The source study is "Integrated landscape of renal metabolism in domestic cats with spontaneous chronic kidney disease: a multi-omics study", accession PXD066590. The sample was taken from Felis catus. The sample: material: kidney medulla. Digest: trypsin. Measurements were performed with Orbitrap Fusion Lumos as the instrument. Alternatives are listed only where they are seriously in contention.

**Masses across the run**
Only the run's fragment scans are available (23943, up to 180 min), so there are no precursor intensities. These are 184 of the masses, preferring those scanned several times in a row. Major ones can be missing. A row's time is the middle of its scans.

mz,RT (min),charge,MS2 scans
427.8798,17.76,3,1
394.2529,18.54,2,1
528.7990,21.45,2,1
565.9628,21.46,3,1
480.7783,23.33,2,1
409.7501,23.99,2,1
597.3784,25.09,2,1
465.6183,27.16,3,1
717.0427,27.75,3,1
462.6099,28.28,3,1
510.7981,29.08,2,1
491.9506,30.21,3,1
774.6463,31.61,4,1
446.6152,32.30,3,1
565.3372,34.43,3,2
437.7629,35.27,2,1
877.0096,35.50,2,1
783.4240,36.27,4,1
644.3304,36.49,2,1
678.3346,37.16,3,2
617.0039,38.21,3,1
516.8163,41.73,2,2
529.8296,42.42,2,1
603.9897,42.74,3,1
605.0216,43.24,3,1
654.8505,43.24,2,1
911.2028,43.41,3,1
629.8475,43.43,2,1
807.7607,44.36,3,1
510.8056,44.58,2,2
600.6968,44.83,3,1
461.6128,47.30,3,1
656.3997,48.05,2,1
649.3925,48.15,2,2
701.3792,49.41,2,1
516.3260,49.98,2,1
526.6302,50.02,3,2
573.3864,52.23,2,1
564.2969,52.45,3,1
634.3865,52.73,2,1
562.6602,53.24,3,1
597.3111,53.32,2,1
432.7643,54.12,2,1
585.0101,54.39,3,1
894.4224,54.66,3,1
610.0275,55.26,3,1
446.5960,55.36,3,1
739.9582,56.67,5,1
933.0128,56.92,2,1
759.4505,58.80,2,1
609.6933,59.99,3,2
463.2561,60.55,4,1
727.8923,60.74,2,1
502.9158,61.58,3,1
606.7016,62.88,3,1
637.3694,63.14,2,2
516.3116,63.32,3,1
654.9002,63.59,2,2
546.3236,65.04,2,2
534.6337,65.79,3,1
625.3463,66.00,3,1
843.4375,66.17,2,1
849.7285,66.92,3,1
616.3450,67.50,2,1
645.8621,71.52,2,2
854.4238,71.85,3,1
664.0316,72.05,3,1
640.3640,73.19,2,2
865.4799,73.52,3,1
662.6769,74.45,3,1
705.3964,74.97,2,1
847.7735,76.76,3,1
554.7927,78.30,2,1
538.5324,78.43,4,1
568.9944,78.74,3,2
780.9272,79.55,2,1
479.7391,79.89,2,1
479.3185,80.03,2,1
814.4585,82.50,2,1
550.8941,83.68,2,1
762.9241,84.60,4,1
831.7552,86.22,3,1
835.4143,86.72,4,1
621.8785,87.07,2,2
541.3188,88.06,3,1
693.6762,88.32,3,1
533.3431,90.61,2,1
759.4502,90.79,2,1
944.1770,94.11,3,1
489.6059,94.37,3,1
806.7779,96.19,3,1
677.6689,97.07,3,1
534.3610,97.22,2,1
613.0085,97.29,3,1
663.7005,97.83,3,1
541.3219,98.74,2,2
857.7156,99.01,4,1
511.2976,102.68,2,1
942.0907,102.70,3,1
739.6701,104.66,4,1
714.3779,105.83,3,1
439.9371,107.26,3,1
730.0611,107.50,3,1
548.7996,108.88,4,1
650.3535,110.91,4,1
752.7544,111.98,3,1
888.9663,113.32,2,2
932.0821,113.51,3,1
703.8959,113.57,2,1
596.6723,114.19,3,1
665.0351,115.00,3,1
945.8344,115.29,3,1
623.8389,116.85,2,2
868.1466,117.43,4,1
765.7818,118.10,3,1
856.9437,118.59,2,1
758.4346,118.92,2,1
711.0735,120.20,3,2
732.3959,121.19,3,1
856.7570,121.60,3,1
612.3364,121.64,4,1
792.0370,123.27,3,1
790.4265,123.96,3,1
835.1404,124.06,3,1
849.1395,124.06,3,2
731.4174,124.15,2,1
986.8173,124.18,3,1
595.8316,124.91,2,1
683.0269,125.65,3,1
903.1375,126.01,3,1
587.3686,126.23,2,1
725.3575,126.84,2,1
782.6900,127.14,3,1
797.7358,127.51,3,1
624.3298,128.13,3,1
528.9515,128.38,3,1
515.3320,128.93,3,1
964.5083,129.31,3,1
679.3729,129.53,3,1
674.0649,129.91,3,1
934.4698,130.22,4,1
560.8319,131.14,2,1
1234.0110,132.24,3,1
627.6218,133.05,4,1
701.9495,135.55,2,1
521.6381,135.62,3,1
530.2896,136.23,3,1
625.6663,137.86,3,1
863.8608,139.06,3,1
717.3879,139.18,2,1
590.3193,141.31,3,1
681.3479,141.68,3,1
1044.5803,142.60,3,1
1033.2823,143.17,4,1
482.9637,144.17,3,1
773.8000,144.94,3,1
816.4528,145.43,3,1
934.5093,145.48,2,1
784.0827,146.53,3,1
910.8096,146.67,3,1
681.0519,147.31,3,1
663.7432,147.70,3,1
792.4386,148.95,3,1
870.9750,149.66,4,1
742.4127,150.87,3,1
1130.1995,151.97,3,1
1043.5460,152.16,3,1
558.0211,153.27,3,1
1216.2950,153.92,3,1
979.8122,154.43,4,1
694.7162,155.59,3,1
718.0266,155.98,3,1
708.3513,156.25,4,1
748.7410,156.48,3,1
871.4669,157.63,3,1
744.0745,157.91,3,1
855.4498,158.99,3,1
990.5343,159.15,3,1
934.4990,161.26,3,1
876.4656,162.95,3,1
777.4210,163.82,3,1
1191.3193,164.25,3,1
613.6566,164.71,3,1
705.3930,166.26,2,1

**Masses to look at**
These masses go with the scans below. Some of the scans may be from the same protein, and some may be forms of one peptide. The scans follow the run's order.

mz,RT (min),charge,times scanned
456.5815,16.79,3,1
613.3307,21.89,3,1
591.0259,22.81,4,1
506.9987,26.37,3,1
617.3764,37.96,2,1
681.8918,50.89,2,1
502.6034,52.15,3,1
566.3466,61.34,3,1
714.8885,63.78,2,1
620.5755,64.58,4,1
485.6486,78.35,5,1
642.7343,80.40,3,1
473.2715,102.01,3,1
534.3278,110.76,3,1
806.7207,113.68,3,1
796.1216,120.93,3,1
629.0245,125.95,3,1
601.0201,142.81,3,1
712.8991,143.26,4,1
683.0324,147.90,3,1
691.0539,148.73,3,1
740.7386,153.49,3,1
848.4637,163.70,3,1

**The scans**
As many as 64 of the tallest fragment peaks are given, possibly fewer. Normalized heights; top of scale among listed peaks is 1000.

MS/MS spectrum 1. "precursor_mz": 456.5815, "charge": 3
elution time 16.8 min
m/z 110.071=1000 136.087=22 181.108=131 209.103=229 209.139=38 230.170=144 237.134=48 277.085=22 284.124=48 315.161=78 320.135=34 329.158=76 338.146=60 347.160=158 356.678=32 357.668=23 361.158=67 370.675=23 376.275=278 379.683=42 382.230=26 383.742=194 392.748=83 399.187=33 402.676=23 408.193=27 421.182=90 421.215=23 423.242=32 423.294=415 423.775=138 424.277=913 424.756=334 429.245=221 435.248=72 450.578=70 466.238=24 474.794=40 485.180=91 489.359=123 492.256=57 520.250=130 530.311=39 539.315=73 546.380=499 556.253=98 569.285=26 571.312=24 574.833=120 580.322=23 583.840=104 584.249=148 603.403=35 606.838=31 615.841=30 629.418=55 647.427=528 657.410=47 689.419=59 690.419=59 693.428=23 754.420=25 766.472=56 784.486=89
Match: HAEM(ox)VHTGLK(tmt), probability 99%
From: Adenylyl cyclase-associated protein (CAP1, A0ABI8AJ08)
Interpreted peaks: imm H at 110.071, a2 at 181.108, b2 at 209.103, int. VH-CO at 209.139, intact tag at 230.170, int. VH at 237.134, int. EM(ox) at 277.085, b3-H2O at 320.135, b3 at 338.146, b6^2 at 361.158, y1 at 376.275, y5-H2O^2 at 383.742, y5^2 at 392.748, b7-H2O^2 at 402.676, b4-CH4SO at 421.182, parent-CH4SO^3 at 435.248, parent-H2O^3 at 450.578, b4 at 485.180, y2 at 489.359, b5-CH4SO at 520.250, y3 at 546.380, a5 at 556.253, y8-H2O^2 at 571.312, y8^2 at 580.322, y9-CH4SO^2 at 583.840, b5 at 584.249, y9-H2O^2 at 606.838, y9^2 at 615.841, y4-H2O at 629.418, y4 at 647.427, y5-H2O at 766.472, y5 at 784.486

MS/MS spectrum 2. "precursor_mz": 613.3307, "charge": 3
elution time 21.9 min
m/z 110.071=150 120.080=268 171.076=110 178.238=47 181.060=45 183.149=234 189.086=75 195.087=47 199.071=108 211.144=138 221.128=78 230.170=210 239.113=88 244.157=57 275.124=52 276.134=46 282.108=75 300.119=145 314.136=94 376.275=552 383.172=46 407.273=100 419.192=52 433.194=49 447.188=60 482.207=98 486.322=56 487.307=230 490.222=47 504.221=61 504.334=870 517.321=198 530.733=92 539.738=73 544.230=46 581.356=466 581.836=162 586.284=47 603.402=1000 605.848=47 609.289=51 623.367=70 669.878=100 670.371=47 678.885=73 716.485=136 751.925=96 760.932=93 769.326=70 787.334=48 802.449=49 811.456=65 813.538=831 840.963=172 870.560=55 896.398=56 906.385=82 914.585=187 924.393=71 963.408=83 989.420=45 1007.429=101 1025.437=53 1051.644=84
Match: ESTFQGHHTPIVQK(tmt), probability 99%
From: Cytochrome c oxidase subunit 3 (MT-CO3, P48892)
Interpreted peaks: imm H at 110.071, imm F at 120.080, int. PI-CO at 183.149, a2 at 189.086, int. GH at 195.087, b2-H2O at 199.071, int. PI at 211.144, intact tag at 230.170, int. HT at 239.113, y2-NH3^2 at 244.157, int. HH at 275.124, int. FQ at 276.134, b3-H2O at 300.119, y1 at 376.275, y5^2 at 407.273, int. GHHT at 433.194, b4-H2O at 447.188, y2-H2O at 486.322, y2-NH3 at 487.307, b9-H2O^2 at 504.221, y2 at 504.334, y7-H2O^2 at 517.321, y3 at 603.402, b11-H2O^2 at 609.289, y9^2 at 623.367, y10-NH3^2 at 678.885, y4 at 716.485, y11-H2O^2 at 751.925, y11^2 at 760.932, b7-H2O at 769.326, b7 at 787.334, y12-H2O^2 at 802.449, y12^2 at 811.456, y5 at 813.538, a8 at 896.398, b8-H2O at 906.385, y6 at 914.585, b8 at 924.393, b9-H2O at 1007.429, b9 at 1025.437, y7 at 1051.644

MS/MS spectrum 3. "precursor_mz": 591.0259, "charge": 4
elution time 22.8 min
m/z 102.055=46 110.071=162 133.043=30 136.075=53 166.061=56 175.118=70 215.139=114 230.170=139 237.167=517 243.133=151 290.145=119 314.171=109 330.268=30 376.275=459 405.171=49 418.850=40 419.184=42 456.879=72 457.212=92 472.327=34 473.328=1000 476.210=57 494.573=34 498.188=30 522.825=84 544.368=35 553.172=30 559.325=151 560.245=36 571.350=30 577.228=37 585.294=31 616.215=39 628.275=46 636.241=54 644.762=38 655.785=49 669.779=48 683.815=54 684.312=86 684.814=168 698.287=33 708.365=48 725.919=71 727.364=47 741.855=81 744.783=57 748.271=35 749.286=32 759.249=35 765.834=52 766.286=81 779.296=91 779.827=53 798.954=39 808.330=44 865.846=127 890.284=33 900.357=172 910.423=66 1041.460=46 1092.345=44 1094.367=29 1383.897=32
Match: LEAVSHASDMHC(cam)GYGDSAPK(tmt), probability 99%
From: Adenylyl cyclase-associated protein (CAP1, A0ABI8AJ08)
Interpreted peaks: imm E at 102.055, imm H at 110.071, imm C(cam) at 133.043, imm Y at 136.075, a2 at 215.139, intact tag at 230.170, y2^2 at 237.167, b2 at 243.133, b3 at 314.171, y1 at 376.275, y2 at 473.328, y3 at 544.368, b12^2 at 669.779, b13^2 at 698.287, b7 at 708.365, b14^2 at 779.827, b15^2 at 808.330, b16^2 at 865.846, b17-H2O^2 at 900.357, b9 at 910.423, b10 at 1041.460

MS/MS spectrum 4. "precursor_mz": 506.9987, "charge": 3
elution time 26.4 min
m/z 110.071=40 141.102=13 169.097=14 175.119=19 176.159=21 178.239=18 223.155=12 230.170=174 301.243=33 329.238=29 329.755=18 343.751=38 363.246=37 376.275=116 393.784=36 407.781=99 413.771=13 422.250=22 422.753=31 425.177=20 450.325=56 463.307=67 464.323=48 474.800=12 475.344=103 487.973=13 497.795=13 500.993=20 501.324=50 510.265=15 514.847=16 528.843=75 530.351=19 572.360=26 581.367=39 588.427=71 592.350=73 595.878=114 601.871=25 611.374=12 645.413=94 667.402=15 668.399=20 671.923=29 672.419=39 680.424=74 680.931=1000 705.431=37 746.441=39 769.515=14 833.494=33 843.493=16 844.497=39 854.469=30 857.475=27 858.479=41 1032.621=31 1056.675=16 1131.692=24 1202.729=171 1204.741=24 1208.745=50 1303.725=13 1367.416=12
Match: (tmt)-VK(tmt)QIESK(tmt), probability 98%
From: Thioredoxin domain-containing protein (A0ABI7Y6D0)
Interpreted peaks: y2-H2O^2 at 223.155, intact tag at 230.170, a1 at 301.243, b1 at 329.238, b2^2 at 343.751, y1 at 376.275, b3^2 at 407.781, y2 at 463.307, b4^2 at 464.323, parent-H2O^3 at 500.993, parent-NH3^3 at 501.324, b5^2 at 528.843, b6^2 at 572.360, y3 at 592.350, y6^2 at 595.878, y4 at 705.431, y5 at 833.494, b5 at 1056.675

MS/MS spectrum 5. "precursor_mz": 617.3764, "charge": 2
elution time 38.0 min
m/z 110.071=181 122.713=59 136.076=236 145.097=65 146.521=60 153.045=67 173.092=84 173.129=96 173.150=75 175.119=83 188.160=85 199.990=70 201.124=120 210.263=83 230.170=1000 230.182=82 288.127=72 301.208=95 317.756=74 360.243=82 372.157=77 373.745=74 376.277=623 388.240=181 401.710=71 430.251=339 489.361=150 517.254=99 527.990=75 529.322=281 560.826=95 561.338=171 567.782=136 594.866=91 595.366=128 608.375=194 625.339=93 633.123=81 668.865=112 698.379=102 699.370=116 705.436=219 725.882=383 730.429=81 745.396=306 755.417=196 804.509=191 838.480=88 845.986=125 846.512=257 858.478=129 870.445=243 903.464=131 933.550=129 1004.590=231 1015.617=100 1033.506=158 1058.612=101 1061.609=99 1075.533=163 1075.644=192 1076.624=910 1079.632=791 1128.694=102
Match: (tmt)-AEVSELK(tmt), probability 95%
From: Tropomyosin 4 (TPM4, A0ABI7YWZ5)
Interpreted peaks: intact tag at 230.170, b1 at 301.208, y1 at 376.277, b2 at 430.251, y2 at 489.361, b3 at 529.322, parent-H2O^2 at 608.375, y4 at 705.436, b5 at 745.396, y5 at 804.509, b6 at 858.478, y6 at 933.550

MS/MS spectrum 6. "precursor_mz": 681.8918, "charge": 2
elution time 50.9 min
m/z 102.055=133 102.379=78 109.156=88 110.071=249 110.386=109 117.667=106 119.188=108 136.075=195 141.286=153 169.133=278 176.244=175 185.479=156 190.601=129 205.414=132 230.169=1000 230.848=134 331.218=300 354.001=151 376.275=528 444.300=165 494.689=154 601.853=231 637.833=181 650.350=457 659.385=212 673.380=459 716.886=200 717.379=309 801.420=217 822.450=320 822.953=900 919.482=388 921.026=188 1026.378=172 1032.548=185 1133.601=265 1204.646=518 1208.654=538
Match: (tmt)-TINENWK(tmt), probability 95%
From: Transcription factor A, mitochondrial (TFAM, A0ABI7ZCS7)
Interpreted peaks: imm E at 102.055, intact tag at 230.169, b1 at 331.218, y1 at 376.275, b2 at 444.300, parent-NH3^2 at 673.380, b5 at 801.420, y5 at 919.482

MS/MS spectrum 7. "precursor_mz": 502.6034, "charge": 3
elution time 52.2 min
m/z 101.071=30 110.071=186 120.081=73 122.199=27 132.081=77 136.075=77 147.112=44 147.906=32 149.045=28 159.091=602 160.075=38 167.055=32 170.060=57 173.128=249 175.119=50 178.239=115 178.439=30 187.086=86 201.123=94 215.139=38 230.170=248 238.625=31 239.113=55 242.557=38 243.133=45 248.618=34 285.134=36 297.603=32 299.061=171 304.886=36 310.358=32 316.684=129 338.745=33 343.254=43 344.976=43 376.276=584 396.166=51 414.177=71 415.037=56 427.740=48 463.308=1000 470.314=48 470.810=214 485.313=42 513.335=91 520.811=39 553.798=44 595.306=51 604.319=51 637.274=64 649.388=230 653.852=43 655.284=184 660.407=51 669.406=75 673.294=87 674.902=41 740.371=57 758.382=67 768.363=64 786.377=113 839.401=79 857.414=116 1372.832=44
Match: EFHTTGLAWSK(tmt), probability 99%
From: Adenylyl cyclase-associated protein (CAP1, A0ABI8AJ08)
Interpreted peaks: imm H at 110.071, imm F at 120.081, imm W at 159.091, intact tag at 230.170, int. HT at 239.113, int. FH at 285.134, y3-NH3^2 at 316.684, y1 at 376.276, b3-H2O at 396.166, b3 at 414.177, y2 at 463.308, y3 at 649.388, b6-H2O at 655.284, b6 at 673.294, a7 at 758.382, b7-H2O at 768.363, b7 at 786.377, b8-H2O at 839.401, b8 at 857.414

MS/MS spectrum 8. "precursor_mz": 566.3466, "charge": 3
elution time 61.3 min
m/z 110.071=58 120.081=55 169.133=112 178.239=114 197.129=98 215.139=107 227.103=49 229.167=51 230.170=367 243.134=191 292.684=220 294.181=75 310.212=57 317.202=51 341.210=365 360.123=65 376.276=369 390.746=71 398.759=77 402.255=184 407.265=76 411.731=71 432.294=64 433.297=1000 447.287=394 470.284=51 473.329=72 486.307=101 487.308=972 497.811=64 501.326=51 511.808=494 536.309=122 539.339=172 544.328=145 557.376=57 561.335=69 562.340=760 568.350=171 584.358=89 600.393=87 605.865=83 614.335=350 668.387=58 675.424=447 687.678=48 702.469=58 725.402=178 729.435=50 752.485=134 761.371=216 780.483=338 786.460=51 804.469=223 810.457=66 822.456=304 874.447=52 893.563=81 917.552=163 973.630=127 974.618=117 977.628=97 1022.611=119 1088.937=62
Match: (tmt)-KEPPVLELEGK(tmt), probability 80%; else K(tmt)EPPVLELEGK(tmt), probability 15%
The doubt is over which residue is modified.
From: Adenylyl cyclase-associated protein (CAP1, A0ABI8AJ08)
Interpreted peaks (first sequence): int. PV-CO at 169.133, int. PV at 197.129, int. LE-CO at 215.139, int. EP at 227.103, intact tag at 230.170, int. LE at 243.134, b3^2 at 292.684, int. PPV at 294.181, int. PVL at 310.212, b4^2 at 341.210, y1 at 376.276, b5^2 at 390.746, int. PPVL at 407.265, y2 at 433.297, b6^2 at 447.287, b2-NH3 at 470.284, b2 at 487.308, b7^2 at 511.808, int. PPVLE at 536.309, y3-H2O at 544.328, y3 at 562.340, b8^2 at 568.350, b3 at 584.358, y9^2 at 605.865, y4 at 675.424, a5 at 752.485, b5 at 780.483, y5-H2O at 786.460, y5 at 804.469, b6 at 893.563, y6 at 917.552, b7 at 1022.611

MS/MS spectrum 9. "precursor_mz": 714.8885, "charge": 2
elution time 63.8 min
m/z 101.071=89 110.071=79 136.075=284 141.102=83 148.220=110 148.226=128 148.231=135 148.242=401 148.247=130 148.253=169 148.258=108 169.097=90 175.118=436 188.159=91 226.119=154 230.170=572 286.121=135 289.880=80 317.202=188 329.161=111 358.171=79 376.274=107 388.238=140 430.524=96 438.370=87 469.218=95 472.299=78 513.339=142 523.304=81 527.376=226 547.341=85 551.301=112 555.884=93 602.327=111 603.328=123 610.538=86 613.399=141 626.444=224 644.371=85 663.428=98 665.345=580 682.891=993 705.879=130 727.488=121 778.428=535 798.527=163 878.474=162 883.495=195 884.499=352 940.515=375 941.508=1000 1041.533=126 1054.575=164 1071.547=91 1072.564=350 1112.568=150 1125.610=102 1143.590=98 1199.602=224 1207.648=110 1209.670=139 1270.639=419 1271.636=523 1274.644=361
Match: (tmt)-SAYNIYIAER, probability 99%
From: Transcription factor A, mitochondrial (TFAM, A0ABI7ZCS7)
Interpreted peaks: imm Y at 136.075, y1 at 175.118, intact tag at 230.170, b1 at 317.202, y3-NH3 at 358.171, b2 at 388.238, a3 at 523.304, b3 at 551.301, b4 at 665.345, parent-H2O^2 at 705.879, b5 at 778.428, y7 at 878.474, y8 at 1041.533, b7 at 1054.575, y9 at 1112.568, b8 at 1125.610
Apparently also in the isolation window: (tmt)-ALLVTASQC(cam)QQPAGNK(tmt)/3 at m/z 715.40, with y1 at 376.274, b3 at 527.376, y3 at 547.341, b4 at 626.444, b5 at 727.488, b6 at 798.527

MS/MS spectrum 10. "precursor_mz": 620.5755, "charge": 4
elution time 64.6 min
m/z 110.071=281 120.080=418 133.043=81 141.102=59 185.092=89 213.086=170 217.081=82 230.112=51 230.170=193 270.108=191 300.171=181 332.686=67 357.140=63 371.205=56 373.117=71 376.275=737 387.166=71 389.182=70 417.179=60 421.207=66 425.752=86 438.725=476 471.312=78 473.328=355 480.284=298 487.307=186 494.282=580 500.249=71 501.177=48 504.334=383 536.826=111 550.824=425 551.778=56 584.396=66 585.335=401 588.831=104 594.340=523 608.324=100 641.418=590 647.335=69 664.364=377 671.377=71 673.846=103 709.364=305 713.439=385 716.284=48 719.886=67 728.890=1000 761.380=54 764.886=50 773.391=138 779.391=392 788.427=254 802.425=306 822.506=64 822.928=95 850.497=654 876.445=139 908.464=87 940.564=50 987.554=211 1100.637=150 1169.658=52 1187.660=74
Match: (tmt)-IQLEHHISPGDFPDC(cam)QK(tmt), probability 99%
From: EH domain containing 2 (EHD2, A0ABI8ACV1)
Interpreted peaks: imm H at 110.071, imm F at 120.080, imm C(cam) at 133.043, int. SP at 185.092, int. PD at 213.086, intact tag at 230.170, int. PGD at 270.108, y3^2 at 332.686, int. SPGD at 357.140, int. PDC(cam) at 373.117, y1 at 376.275, int. PGDF at 417.179, b5^2 at 425.752, y5^2 at 438.725, b2 at 471.312, y2-NH3 at 487.307, b6^2 at 494.282, int. PDC(cam)Q at 501.177, y2 at 504.334, b7^2 at 550.824, b3 at 584.396, b8-H2O^2 at 585.335, b8^2 at 594.340, y3-NH3 at 647.335, y3 at 664.364, b10^2 at 671.377, b4 at 713.439, b11-H2O^2 at 719.886, b11^2 at 728.890, y4-H2O at 761.380, y4 at 779.391, b12^2 at 802.425, a5 at 822.506, b5 at 850.497, y5 at 876.445, b14^2 at 908.464, b6 at 987.554, b7 at 1100.637, b8-H2O at 1169.658

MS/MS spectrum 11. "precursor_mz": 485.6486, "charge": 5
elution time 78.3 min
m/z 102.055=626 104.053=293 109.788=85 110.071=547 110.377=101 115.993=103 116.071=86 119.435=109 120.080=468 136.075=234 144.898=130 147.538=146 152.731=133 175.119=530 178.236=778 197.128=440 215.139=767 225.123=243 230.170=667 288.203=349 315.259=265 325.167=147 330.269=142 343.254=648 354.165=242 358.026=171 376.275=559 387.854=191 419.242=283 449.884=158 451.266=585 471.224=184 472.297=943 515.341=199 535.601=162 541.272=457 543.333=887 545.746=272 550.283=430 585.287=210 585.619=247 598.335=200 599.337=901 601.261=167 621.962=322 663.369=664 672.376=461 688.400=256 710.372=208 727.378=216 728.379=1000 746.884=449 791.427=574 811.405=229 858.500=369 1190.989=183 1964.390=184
Match: (tmt)-LEAEMEAARHEHQLMLMR, probability 99%
From: Paraspeckle component 1 (PSPC1, A0ABI7ZN31)
Interpreted peaks: imm E at 102.055, imm M at 104.053, imm H at 110.071, y1 at 175.119, intact tag at 230.170, a1 at 315.259, b1 at 343.254, y3 at 419.242, b2 at 472.297, a3 at 515.341, y13^3 at 541.272, b3 at 543.333, y4 at 550.283, y5 at 663.369, b4 at 672.376, y12^2 at 746.884, y6 at 791.427, y13^2 at 811.405

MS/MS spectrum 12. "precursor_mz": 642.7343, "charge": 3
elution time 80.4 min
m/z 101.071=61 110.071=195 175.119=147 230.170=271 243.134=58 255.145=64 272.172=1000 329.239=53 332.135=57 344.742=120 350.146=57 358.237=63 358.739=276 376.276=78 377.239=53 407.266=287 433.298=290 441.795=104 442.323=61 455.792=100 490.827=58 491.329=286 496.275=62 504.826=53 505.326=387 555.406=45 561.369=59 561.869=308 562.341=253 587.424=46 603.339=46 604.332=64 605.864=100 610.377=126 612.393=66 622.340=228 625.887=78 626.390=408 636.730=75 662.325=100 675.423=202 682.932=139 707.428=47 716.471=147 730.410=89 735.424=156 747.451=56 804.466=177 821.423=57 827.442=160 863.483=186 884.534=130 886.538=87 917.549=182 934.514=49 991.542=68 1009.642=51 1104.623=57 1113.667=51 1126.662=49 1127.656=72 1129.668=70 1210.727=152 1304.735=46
Match: (tmt)-K(tmt)EPPVLELEGK(tmt), probability 99%
From: Adenylyl cyclase-associated protein (CAP1, A0ABI8AJ08)
Interpreted peaks: intact tag at 230.170, int. LE at 243.134, b2^2 at 358.739, y1 at 376.276, b3^2 at 407.266, y2 at 433.298, b4^2 at 455.792, b5^2 at 505.326, b6^2 at 561.869, y3 at 562.341, b1 at 587.424, y9^2 at 605.864, b7^2 at 626.390, parent-H2O^3 at 636.730, y4 at 675.423, b8^2 at 682.932, b2 at 716.471, b9^2 at 747.451, y5 at 804.466, y6 at 917.549, b5 at 1009.642, y8 at 1113.667, y9 at 1210.727
Apparently also in the isolation window: (tmt)-FTGSIQQLTVHPDPR/3 at m/z 642.35, with y1 at 175.119, y2 at 272.172, b4 at 622.340, b5 at 735.424, y7 at 821.423, b6 at 863.483, y8 at 934.514, b7 at 991.542, b8 at 1104.623, b10 at 1304.735

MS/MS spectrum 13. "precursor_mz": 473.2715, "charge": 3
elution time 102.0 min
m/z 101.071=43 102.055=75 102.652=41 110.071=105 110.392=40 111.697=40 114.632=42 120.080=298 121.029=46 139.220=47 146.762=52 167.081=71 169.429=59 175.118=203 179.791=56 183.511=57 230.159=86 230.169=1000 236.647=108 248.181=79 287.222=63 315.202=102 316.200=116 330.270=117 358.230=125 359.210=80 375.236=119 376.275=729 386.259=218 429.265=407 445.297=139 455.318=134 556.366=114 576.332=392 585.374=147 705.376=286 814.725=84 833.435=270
Match: (tmt)-AGAFEQLPSLR, probability 99%
From: Trophoblast glycoprotein (TPBG, A0ABI7XK39)
Interpreted peaks: imm Q at 101.071, imm E at 102.055, imm F at 120.080, y1 at 175.118, intact tag at 230.169, y4^2 at 236.647, b2 at 358.230, y3 at 375.236, b3 at 429.265, b4 at 576.332, y5 at 585.374, b5 at 705.376, b6 at 833.435

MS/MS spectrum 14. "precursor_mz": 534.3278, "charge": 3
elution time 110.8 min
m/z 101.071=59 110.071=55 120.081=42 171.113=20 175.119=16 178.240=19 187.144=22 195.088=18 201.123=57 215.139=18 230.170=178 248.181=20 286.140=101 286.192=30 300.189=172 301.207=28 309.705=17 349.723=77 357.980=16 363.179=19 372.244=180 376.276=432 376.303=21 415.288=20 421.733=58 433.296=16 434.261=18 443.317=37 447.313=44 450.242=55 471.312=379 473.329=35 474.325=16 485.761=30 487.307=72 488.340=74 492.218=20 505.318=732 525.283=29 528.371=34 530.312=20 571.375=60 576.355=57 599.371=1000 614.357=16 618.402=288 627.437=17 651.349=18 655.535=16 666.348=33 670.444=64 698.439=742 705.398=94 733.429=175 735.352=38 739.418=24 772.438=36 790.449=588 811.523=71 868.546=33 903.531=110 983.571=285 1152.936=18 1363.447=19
Match: (tmt)-AAVQVLGDIEK(tmt), probability 99%
From: Methylmalonyl-CoA mutase, mitochondrial (MMUT, A0ABI7YG47)
Interpreted peaks: imm Q at 101.071, int. AV at 171.113, intact tag at 230.170, int. LGD at 286.140, b1 at 301.207, y3^2 at 309.705, b2 at 372.244, y1 at 376.276, y10^3 at 434.261, a3 at 443.317, b3 at 471.312, y2-H2O at 487.307, y2 at 505.318, a4 at 571.375, b4 at 599.371, y3 at 618.402, a5 at 670.444, b5 at 698.439, y4 at 733.429, y5-H2O at 772.438, y5 at 790.449, b6 at 811.523, b7 at 868.546, y6 at 903.531, b8 at 983.571

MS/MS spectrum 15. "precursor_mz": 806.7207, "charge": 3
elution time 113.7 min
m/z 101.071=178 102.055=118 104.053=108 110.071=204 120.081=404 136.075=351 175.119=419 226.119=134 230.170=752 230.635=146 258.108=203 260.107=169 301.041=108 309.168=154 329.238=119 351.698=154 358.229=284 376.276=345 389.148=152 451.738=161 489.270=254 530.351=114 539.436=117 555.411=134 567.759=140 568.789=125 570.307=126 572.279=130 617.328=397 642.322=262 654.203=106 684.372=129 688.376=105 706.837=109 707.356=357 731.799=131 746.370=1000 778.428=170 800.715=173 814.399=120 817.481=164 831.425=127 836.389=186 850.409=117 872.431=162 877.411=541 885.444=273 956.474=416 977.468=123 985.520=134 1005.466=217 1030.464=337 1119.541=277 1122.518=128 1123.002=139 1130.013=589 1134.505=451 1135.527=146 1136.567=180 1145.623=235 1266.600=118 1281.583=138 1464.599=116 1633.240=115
Match: (tmt)-QMQEMQEFYAAELERER selected as M+1, probability 99%
From: AIG1-type G domain-containing protein (A0ABI8AAE0)
Interpreted peaks: imm Q at 101.071, imm E at 102.055, imm M at 104.053, imm F at 120.081, imm Y at 136.075, y1 at 175.119, intact tag at 230.170, y3^2 at 230.635, int. QE at 258.108, int. MQ at 260.107, y5^2 at 351.698, b1 at 358.229, int. MQE at 389.148, y7^2 at 451.738, b2 at 489.270, y9^2 at 568.789, y4-NH3 at 572.279, b3 at 617.328, y10^2 at 642.322, y5-H2O at 684.372, y11^2 at 706.837, b4 at 746.370, parent-NH3^3 at 800.715, y6-NH3 at 814.399, y6 at 831.425, y13^2 at 836.389, b5 at 877.411, y7-NH3 at 885.444, y8-NH3 at 956.474, a6 at 977.468, b6 at 1005.466, y16^2 at 1030.464, y9-NH3 at 1119.541, b7 at 1134.505, y9 at 1136.567, y10-NH3 at 1266.600, b8 at 1281.583

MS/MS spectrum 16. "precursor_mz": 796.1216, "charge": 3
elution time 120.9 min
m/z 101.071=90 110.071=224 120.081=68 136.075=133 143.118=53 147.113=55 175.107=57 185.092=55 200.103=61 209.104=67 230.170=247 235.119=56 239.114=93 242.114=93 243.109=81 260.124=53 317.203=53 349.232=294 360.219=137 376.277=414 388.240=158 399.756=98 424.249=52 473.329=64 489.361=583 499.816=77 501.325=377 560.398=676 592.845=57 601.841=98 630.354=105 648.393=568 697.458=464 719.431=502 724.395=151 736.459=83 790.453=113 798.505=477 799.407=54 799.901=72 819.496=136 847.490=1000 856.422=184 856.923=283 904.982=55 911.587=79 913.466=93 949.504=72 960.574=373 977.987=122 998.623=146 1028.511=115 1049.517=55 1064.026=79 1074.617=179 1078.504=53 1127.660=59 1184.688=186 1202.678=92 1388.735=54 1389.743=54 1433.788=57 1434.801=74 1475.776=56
Match: (tmt)-SALFAQINQGESITHALK(tmt), probability 99%
From: Adenylyl cyclase-associated protein (CAP1, A0ABI8AJ08)
Interpreted peaks: imm Q at 101.071, imm H at 110.071, imm F at 120.081, int. AQ at 200.103, int. HA at 209.104, intact tag at 230.170, int. TH at 239.114, int. NQ at 243.109, b1 at 317.203, y4^2 at 349.232, y1 at 376.277, b2 at 388.240, y5^2 at 399.756, a3 at 473.329, y2 at 489.361, y7^2 at 499.816, b3 at 501.325, y3 at 560.398, y9^2 at 592.845, b4 at 648.393, y4 at 697.458, b5 at 719.431, parent-NH3^3 at 790.453, y5 at 798.505, a6 at 819.496, b6 at 847.490, b15-H2O^2 at 904.982, y6 at 911.587, b16^2 at 949.504, b7 at 960.574, y7 at 998.623, b8 at 1074.617, y8 at 1127.660, y9 at 1184.688, b9 at 1202.678, b11 at 1388.735, b11 M+1 at 1389.743, b12 at 1475.776

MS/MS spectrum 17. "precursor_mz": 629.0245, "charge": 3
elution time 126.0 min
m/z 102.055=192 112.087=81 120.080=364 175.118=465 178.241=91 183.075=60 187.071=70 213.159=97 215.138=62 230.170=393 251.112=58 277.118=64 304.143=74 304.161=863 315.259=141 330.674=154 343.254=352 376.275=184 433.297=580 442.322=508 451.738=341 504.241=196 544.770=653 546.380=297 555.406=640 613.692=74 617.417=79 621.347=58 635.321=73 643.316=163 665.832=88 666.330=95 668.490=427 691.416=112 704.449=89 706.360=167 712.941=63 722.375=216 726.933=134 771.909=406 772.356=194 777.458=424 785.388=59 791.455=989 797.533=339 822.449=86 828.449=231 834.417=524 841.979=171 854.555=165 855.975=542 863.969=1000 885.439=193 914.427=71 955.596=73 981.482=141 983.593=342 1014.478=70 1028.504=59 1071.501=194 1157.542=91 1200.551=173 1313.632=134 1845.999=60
Match: (tmt)-LVILEGELERAEER, probability 99%
From: Tropomyosin 4 (TPM4, A0ABI7YWZ5)
Interpreted peaks: imm E at 102.055, imm R-NH3 at 112.087, y1 at 175.118, int. EG at 187.071, int. VI at 213.159, intact tag at 230.170, y2 at 304.161, a1 at 315.259, y5^2 at 330.674, b1 at 343.254, b2 at 442.322, y7^2 at 451.738, y4 at 504.241, y9^2 at 544.770, b3 at 555.406, y5-NH3 at 643.316, y11^2 at 665.832, y11^2 M+1 at 666.330, b4 at 668.490, b10^2 at 691.416, y12^2 at 722.375, b11^2 at 726.933, y13^2 at 771.909, y6-NH3 at 772.356, b12^2 at 791.455, b5 at 797.533, b6 at 854.555, b13^2 at 855.975, y7-NH3 at 885.439, a7 at 955.596, b7 at 983.593, y8-NH3 at 1014.478, y9-NH3 at 1071.501, y10-NH3 at 1200.551, y11-NH3 at 1313.632

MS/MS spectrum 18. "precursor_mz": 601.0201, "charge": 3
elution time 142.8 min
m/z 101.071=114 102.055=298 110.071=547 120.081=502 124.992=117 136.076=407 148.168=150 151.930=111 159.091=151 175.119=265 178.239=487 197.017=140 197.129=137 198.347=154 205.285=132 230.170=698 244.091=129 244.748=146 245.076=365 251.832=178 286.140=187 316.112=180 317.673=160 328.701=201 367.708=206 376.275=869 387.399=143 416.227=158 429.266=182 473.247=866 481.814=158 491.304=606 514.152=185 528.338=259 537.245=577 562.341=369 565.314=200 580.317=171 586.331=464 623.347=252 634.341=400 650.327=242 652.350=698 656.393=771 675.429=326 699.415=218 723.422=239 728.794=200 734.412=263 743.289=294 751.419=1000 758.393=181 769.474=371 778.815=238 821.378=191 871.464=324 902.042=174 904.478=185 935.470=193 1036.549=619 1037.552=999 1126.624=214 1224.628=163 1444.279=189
Match: (tmt)-QAVQILDELADK(tmt), probability 99%
From: Endophilin-A2 (SH3GL1, A0ABI8AR65)
Interpreted peaks: imm Q at 101.071, imm E at 102.055, intact tag at 230.170, y1 at 376.275, b2 at 429.266, y2 at 491.304, b3 at 528.338, y3 at 562.341, b4 at 656.393, y4 at 675.429, b5 at 769.474, b8 at 1126.624
Apparently also in the isolation window: (tmt)-ATYSVLGDILGSAM(ox)R/3 at m/z 600.32, with y1 at 175.119, y5 at 537.245, y6 at 650.327, b4 at 652.350, b5 at 751.419, b8 at 1036.549

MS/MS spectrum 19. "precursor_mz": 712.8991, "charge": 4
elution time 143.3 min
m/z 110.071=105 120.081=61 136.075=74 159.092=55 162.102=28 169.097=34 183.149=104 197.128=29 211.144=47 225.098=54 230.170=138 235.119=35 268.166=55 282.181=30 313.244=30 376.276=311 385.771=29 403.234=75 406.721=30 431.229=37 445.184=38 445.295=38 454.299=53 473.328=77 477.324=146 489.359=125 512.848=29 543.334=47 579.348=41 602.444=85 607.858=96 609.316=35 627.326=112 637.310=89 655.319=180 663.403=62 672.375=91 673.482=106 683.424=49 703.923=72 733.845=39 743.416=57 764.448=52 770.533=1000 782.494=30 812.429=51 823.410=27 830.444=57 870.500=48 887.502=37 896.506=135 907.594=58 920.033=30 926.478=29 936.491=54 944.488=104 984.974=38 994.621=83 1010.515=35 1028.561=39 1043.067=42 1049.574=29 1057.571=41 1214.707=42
Match: (tmt)-ALEEASNLPVK(tmt)EVMDTWTK(tmt), probability 99%
From: Aminopeptidase (ENPEP, A0ABI7YXB6)
Interpreted peaks: imm W at 159.092, intact tag at 230.170, y1 at 376.276, y2 at 477.324, b3 at 543.334, y3 at 663.403, b4 at 672.375, int. PVK(tmt)E at 683.424, b5 at 743.416, y4 at 764.448, int. PVK(tmt)EV at 782.494, y17^3 at 812.429, b6 at 830.444, b12^2 at 870.500, y11-H2O^2 at 887.502, y11^2 at 896.506, b13^2 at 920.033, b7-H2O at 926.478, b7 at 944.488, y6 at 1010.515, b15^2 at 1043.067, b8 at 1057.571

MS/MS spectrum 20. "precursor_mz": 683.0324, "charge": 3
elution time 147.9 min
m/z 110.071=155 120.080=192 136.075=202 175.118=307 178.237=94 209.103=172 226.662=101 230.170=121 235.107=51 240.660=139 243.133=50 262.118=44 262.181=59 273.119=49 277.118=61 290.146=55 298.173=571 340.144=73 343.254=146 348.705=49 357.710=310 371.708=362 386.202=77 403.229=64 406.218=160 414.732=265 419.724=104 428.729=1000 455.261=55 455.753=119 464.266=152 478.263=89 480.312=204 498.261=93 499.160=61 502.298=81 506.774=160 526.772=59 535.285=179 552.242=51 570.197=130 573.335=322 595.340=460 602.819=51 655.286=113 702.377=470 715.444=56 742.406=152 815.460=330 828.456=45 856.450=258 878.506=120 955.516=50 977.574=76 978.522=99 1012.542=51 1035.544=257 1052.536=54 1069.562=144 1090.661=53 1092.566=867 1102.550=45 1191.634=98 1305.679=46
Match: (tmt)-LHDFNVGGYIEAVLDR, probability 99%
From: Alpha-1,4 glucan phosphorylase (PYGL, A0ABI7VWS2)
Interpreted peaks: imm H at 110.071, imm F at 120.080, imm Y at 136.075, y1 at 175.118, intact tag at 230.170, b2^2 at 240.660, int. IE at 243.133, int. FN at 262.118, y2-NH3 at 273.119, y2 at 290.146, b3^2 at 298.173, b1 at 343.254, b4^2 at 371.708, y3-NH3 at 386.202, y3 at 403.229, b5-H2O^2 at 419.724, b5^2 at 428.729, b6^2 at 478.263, b2 at 480.312, b7-NH3^2 at 498.261, y4 at 502.298, b7^2 at 506.774, b8-NH3^2 at 526.772, b8^2 at 535.285, y5 at 573.335, b3 at 595.340, y6 at 702.377, b4 at 742.406, y7 at 815.460, a5 at 828.456, b5 at 856.450, b6 at 955.516, y8 at 978.522, b7 at 1012.542, y9 at 1035.544, b8-NH3 at 1052.536, b8 at 1069.562, y10 at 1092.566, y11 at 1191.634, y12 at 1305.679

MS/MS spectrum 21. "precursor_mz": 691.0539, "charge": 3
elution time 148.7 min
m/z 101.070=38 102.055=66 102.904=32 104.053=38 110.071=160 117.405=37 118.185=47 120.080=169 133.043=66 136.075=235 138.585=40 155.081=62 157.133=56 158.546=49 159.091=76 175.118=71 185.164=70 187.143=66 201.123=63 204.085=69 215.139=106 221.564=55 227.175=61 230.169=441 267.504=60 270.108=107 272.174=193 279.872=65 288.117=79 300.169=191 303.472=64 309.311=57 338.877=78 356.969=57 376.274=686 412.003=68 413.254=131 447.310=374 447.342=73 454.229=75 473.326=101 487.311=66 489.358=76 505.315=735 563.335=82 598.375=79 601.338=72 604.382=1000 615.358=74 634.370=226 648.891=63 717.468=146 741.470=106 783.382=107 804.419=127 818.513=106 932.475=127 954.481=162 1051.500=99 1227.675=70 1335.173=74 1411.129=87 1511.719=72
Match: WLLLC(cam)NPGLADTIVEK(tmt), probability 99%
From: Alpha-1,4 glucan phosphorylase (PYGL, A0ABI7VWS2)
Interpreted peaks: imm E at 102.055, imm C(cam) at 133.043, int. PG at 155.081, imm W at 159.091, int. TI-CO at 187.143, int. TI at 215.139, int. LL at 227.175, intact tag at 230.169, int. ADT-H2O at 270.108, a2 at 272.174, int. ADT at 288.117, b2 at 300.169, y1 at 376.274, b3 at 413.254, int. PGLAD at 454.229, y2 at 505.315, y3 at 604.382, y4 at 717.468, b6-NH3 at 783.382, y5 at 818.513, b8 at 954.481

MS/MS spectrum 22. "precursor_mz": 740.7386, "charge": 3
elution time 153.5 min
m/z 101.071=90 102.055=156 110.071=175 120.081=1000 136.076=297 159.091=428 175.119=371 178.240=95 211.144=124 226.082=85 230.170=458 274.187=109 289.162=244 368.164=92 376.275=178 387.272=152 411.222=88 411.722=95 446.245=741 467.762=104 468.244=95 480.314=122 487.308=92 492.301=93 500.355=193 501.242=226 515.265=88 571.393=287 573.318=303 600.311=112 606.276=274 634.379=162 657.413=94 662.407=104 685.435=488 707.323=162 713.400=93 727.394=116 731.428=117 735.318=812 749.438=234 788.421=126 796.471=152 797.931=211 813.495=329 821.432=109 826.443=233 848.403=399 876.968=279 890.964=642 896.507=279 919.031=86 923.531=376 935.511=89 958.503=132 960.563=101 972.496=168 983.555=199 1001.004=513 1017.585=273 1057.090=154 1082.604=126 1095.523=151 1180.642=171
Match: (tmt)-VYIGSFWSQPLLVPDNR, probability 99%
From: EH domain containing 2 (EHD2, A0ABI8ACV1)
Interpreted peaks: imm Q at 101.071, imm F at 120.081, imm Y at 136.076, imm W at 159.091, y1 at 175.119, intact tag at 230.170, y2 at 289.162, b2 at 492.301, y4 at 501.242, y5 at 600.311, b4 at 662.407, y6 at 713.400, b5-H2O at 731.428, b5 at 749.438, b6 at 896.507, y8 at 923.531

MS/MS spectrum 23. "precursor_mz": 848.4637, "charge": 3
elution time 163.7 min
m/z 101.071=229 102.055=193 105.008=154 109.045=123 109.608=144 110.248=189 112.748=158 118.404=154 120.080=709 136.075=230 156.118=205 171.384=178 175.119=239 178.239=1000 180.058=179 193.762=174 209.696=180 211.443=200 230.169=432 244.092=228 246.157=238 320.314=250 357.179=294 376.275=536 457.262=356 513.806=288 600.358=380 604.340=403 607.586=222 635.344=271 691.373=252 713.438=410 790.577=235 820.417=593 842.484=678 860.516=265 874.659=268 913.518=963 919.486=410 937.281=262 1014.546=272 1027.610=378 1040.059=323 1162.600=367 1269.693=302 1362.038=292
Match: (tmt)-EQLLEAIQDLELVESGSLTAR, probability 99%
From: U8 snoRNA-decapping enzyme (NUDT16, A0ABI7ZD74)
Interpreted peaks: imm Q at 101.071, imm E at 102.055, y1 at 175.119, intact tag at 230.169, y2 at 246.157, int. IQD at 357.179, b3 at 600.358, y6 at 604.340, y7 at 691.373, b4 at 713.438, y8 at 820.417, b5 at 842.484, b6 at 913.518, y9 at 919.486, b9 at 1269.693

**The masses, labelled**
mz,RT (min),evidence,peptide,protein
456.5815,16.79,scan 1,HAEM(ox)VHTGLK(tmt),CAP1
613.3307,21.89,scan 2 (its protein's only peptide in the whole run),ESTFQGHHTPIVQK(tmt),MT-CO3 (rests on one peptide)
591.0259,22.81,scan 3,LEAVSHASDMHC(cam)GYGDSAPK(tmt),CAP1
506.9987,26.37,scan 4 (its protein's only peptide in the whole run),(tmt)-VK(tmt)QIESK(tmt),Thioredoxin domain-containing protein (A0ABI7Y6D0) (rests on one peptide)
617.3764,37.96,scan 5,(tmt)-AEVSELK(tmt),TPM4
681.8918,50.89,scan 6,(tmt)-TINENWK(tmt),TFAM
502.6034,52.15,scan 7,EFHTTGLAWSK(tmt),CAP1
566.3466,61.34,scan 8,(tmt)-KEPPVLELEGK(tmt) (site uncertain),CAP1
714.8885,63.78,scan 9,(tmt)-SAYNIYIAER,TFAM
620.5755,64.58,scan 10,(tmt)-IQLEHHISPGDFPDC(cam)QK(tmt),EHD2
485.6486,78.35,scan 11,(tmt)-LEAEMEAARHEHQLMLMR,PSPC1
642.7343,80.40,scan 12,(tmt)-K(tmt)EPPVLELEGK(tmt),CAP1
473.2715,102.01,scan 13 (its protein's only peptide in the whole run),(tmt)-AGAFEQLPSLR,TPBG (rests on one peptide)
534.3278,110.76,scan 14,(tmt)-AAVQVLGDIEK(tmt),MMUT
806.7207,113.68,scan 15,(tmt)-QMQEMQEFYAAELERER selected as M+1,AIG1-type G domain-containing protein (A0ABI8AAE0)
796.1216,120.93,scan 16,(tmt)-SALFAQINQGESITHALK(tmt),CAP1
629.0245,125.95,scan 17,(tmt)-LVILEGELERAEER,TPM4
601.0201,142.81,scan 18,(tmt)-QAVQILDELADK(tmt),SH3GL1
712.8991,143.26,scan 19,(tmt)-ALEEASNLPVK(tmt)EVMDTWTK(tmt),ENPEP
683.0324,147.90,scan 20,(tmt)-LHDFNVGGYIEAVLDR,PYGL
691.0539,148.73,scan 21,WLLLC(cam)NPGLADTIVEK(tmt),PYGL
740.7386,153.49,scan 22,(tmt)-VYIGSFWSQPLLVPDNR,EHD2
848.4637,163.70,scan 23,(tmt)-EQLLEAIQDLELVESGSLTAR,NUDT16

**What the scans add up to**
- Scans 1, 3, 7, 8, 12 and 16: 5 peptides of Adenylyl cyclase-associated protein (CAP1, A0ABI8AJ08). These scans cover residues 22-41, 76-85, 203-213, 259-276 and 321-331 of its 479 residues.
- Scans 5 and 17: 2 peptides of Tropomyosin 4 (TPM4, A0ABI7YWZ5). These scans cover residues 133-153 of its 248 residues.
- Scans 6 and 9: 2 peptides of Transcription factor A, mitochondrial (TFAM, A0ABI7ZCS7). These scans cover residues 201-210 and 225-231 of its 287 residues.
- Scans 10 and 22: 2 peptides of EH domain containing 2 (EHD2, A0ABI8ACV1). These scans cover residues 252-268 and 342-358 of its 543 residues.
- Scans 20 and 21: 2 peptides of Alpha-1,4 glucan phosphorylase (PYGL, A0ABI7VWS2). These scans cover residues 285-300 and 522-537 of its 873 residues.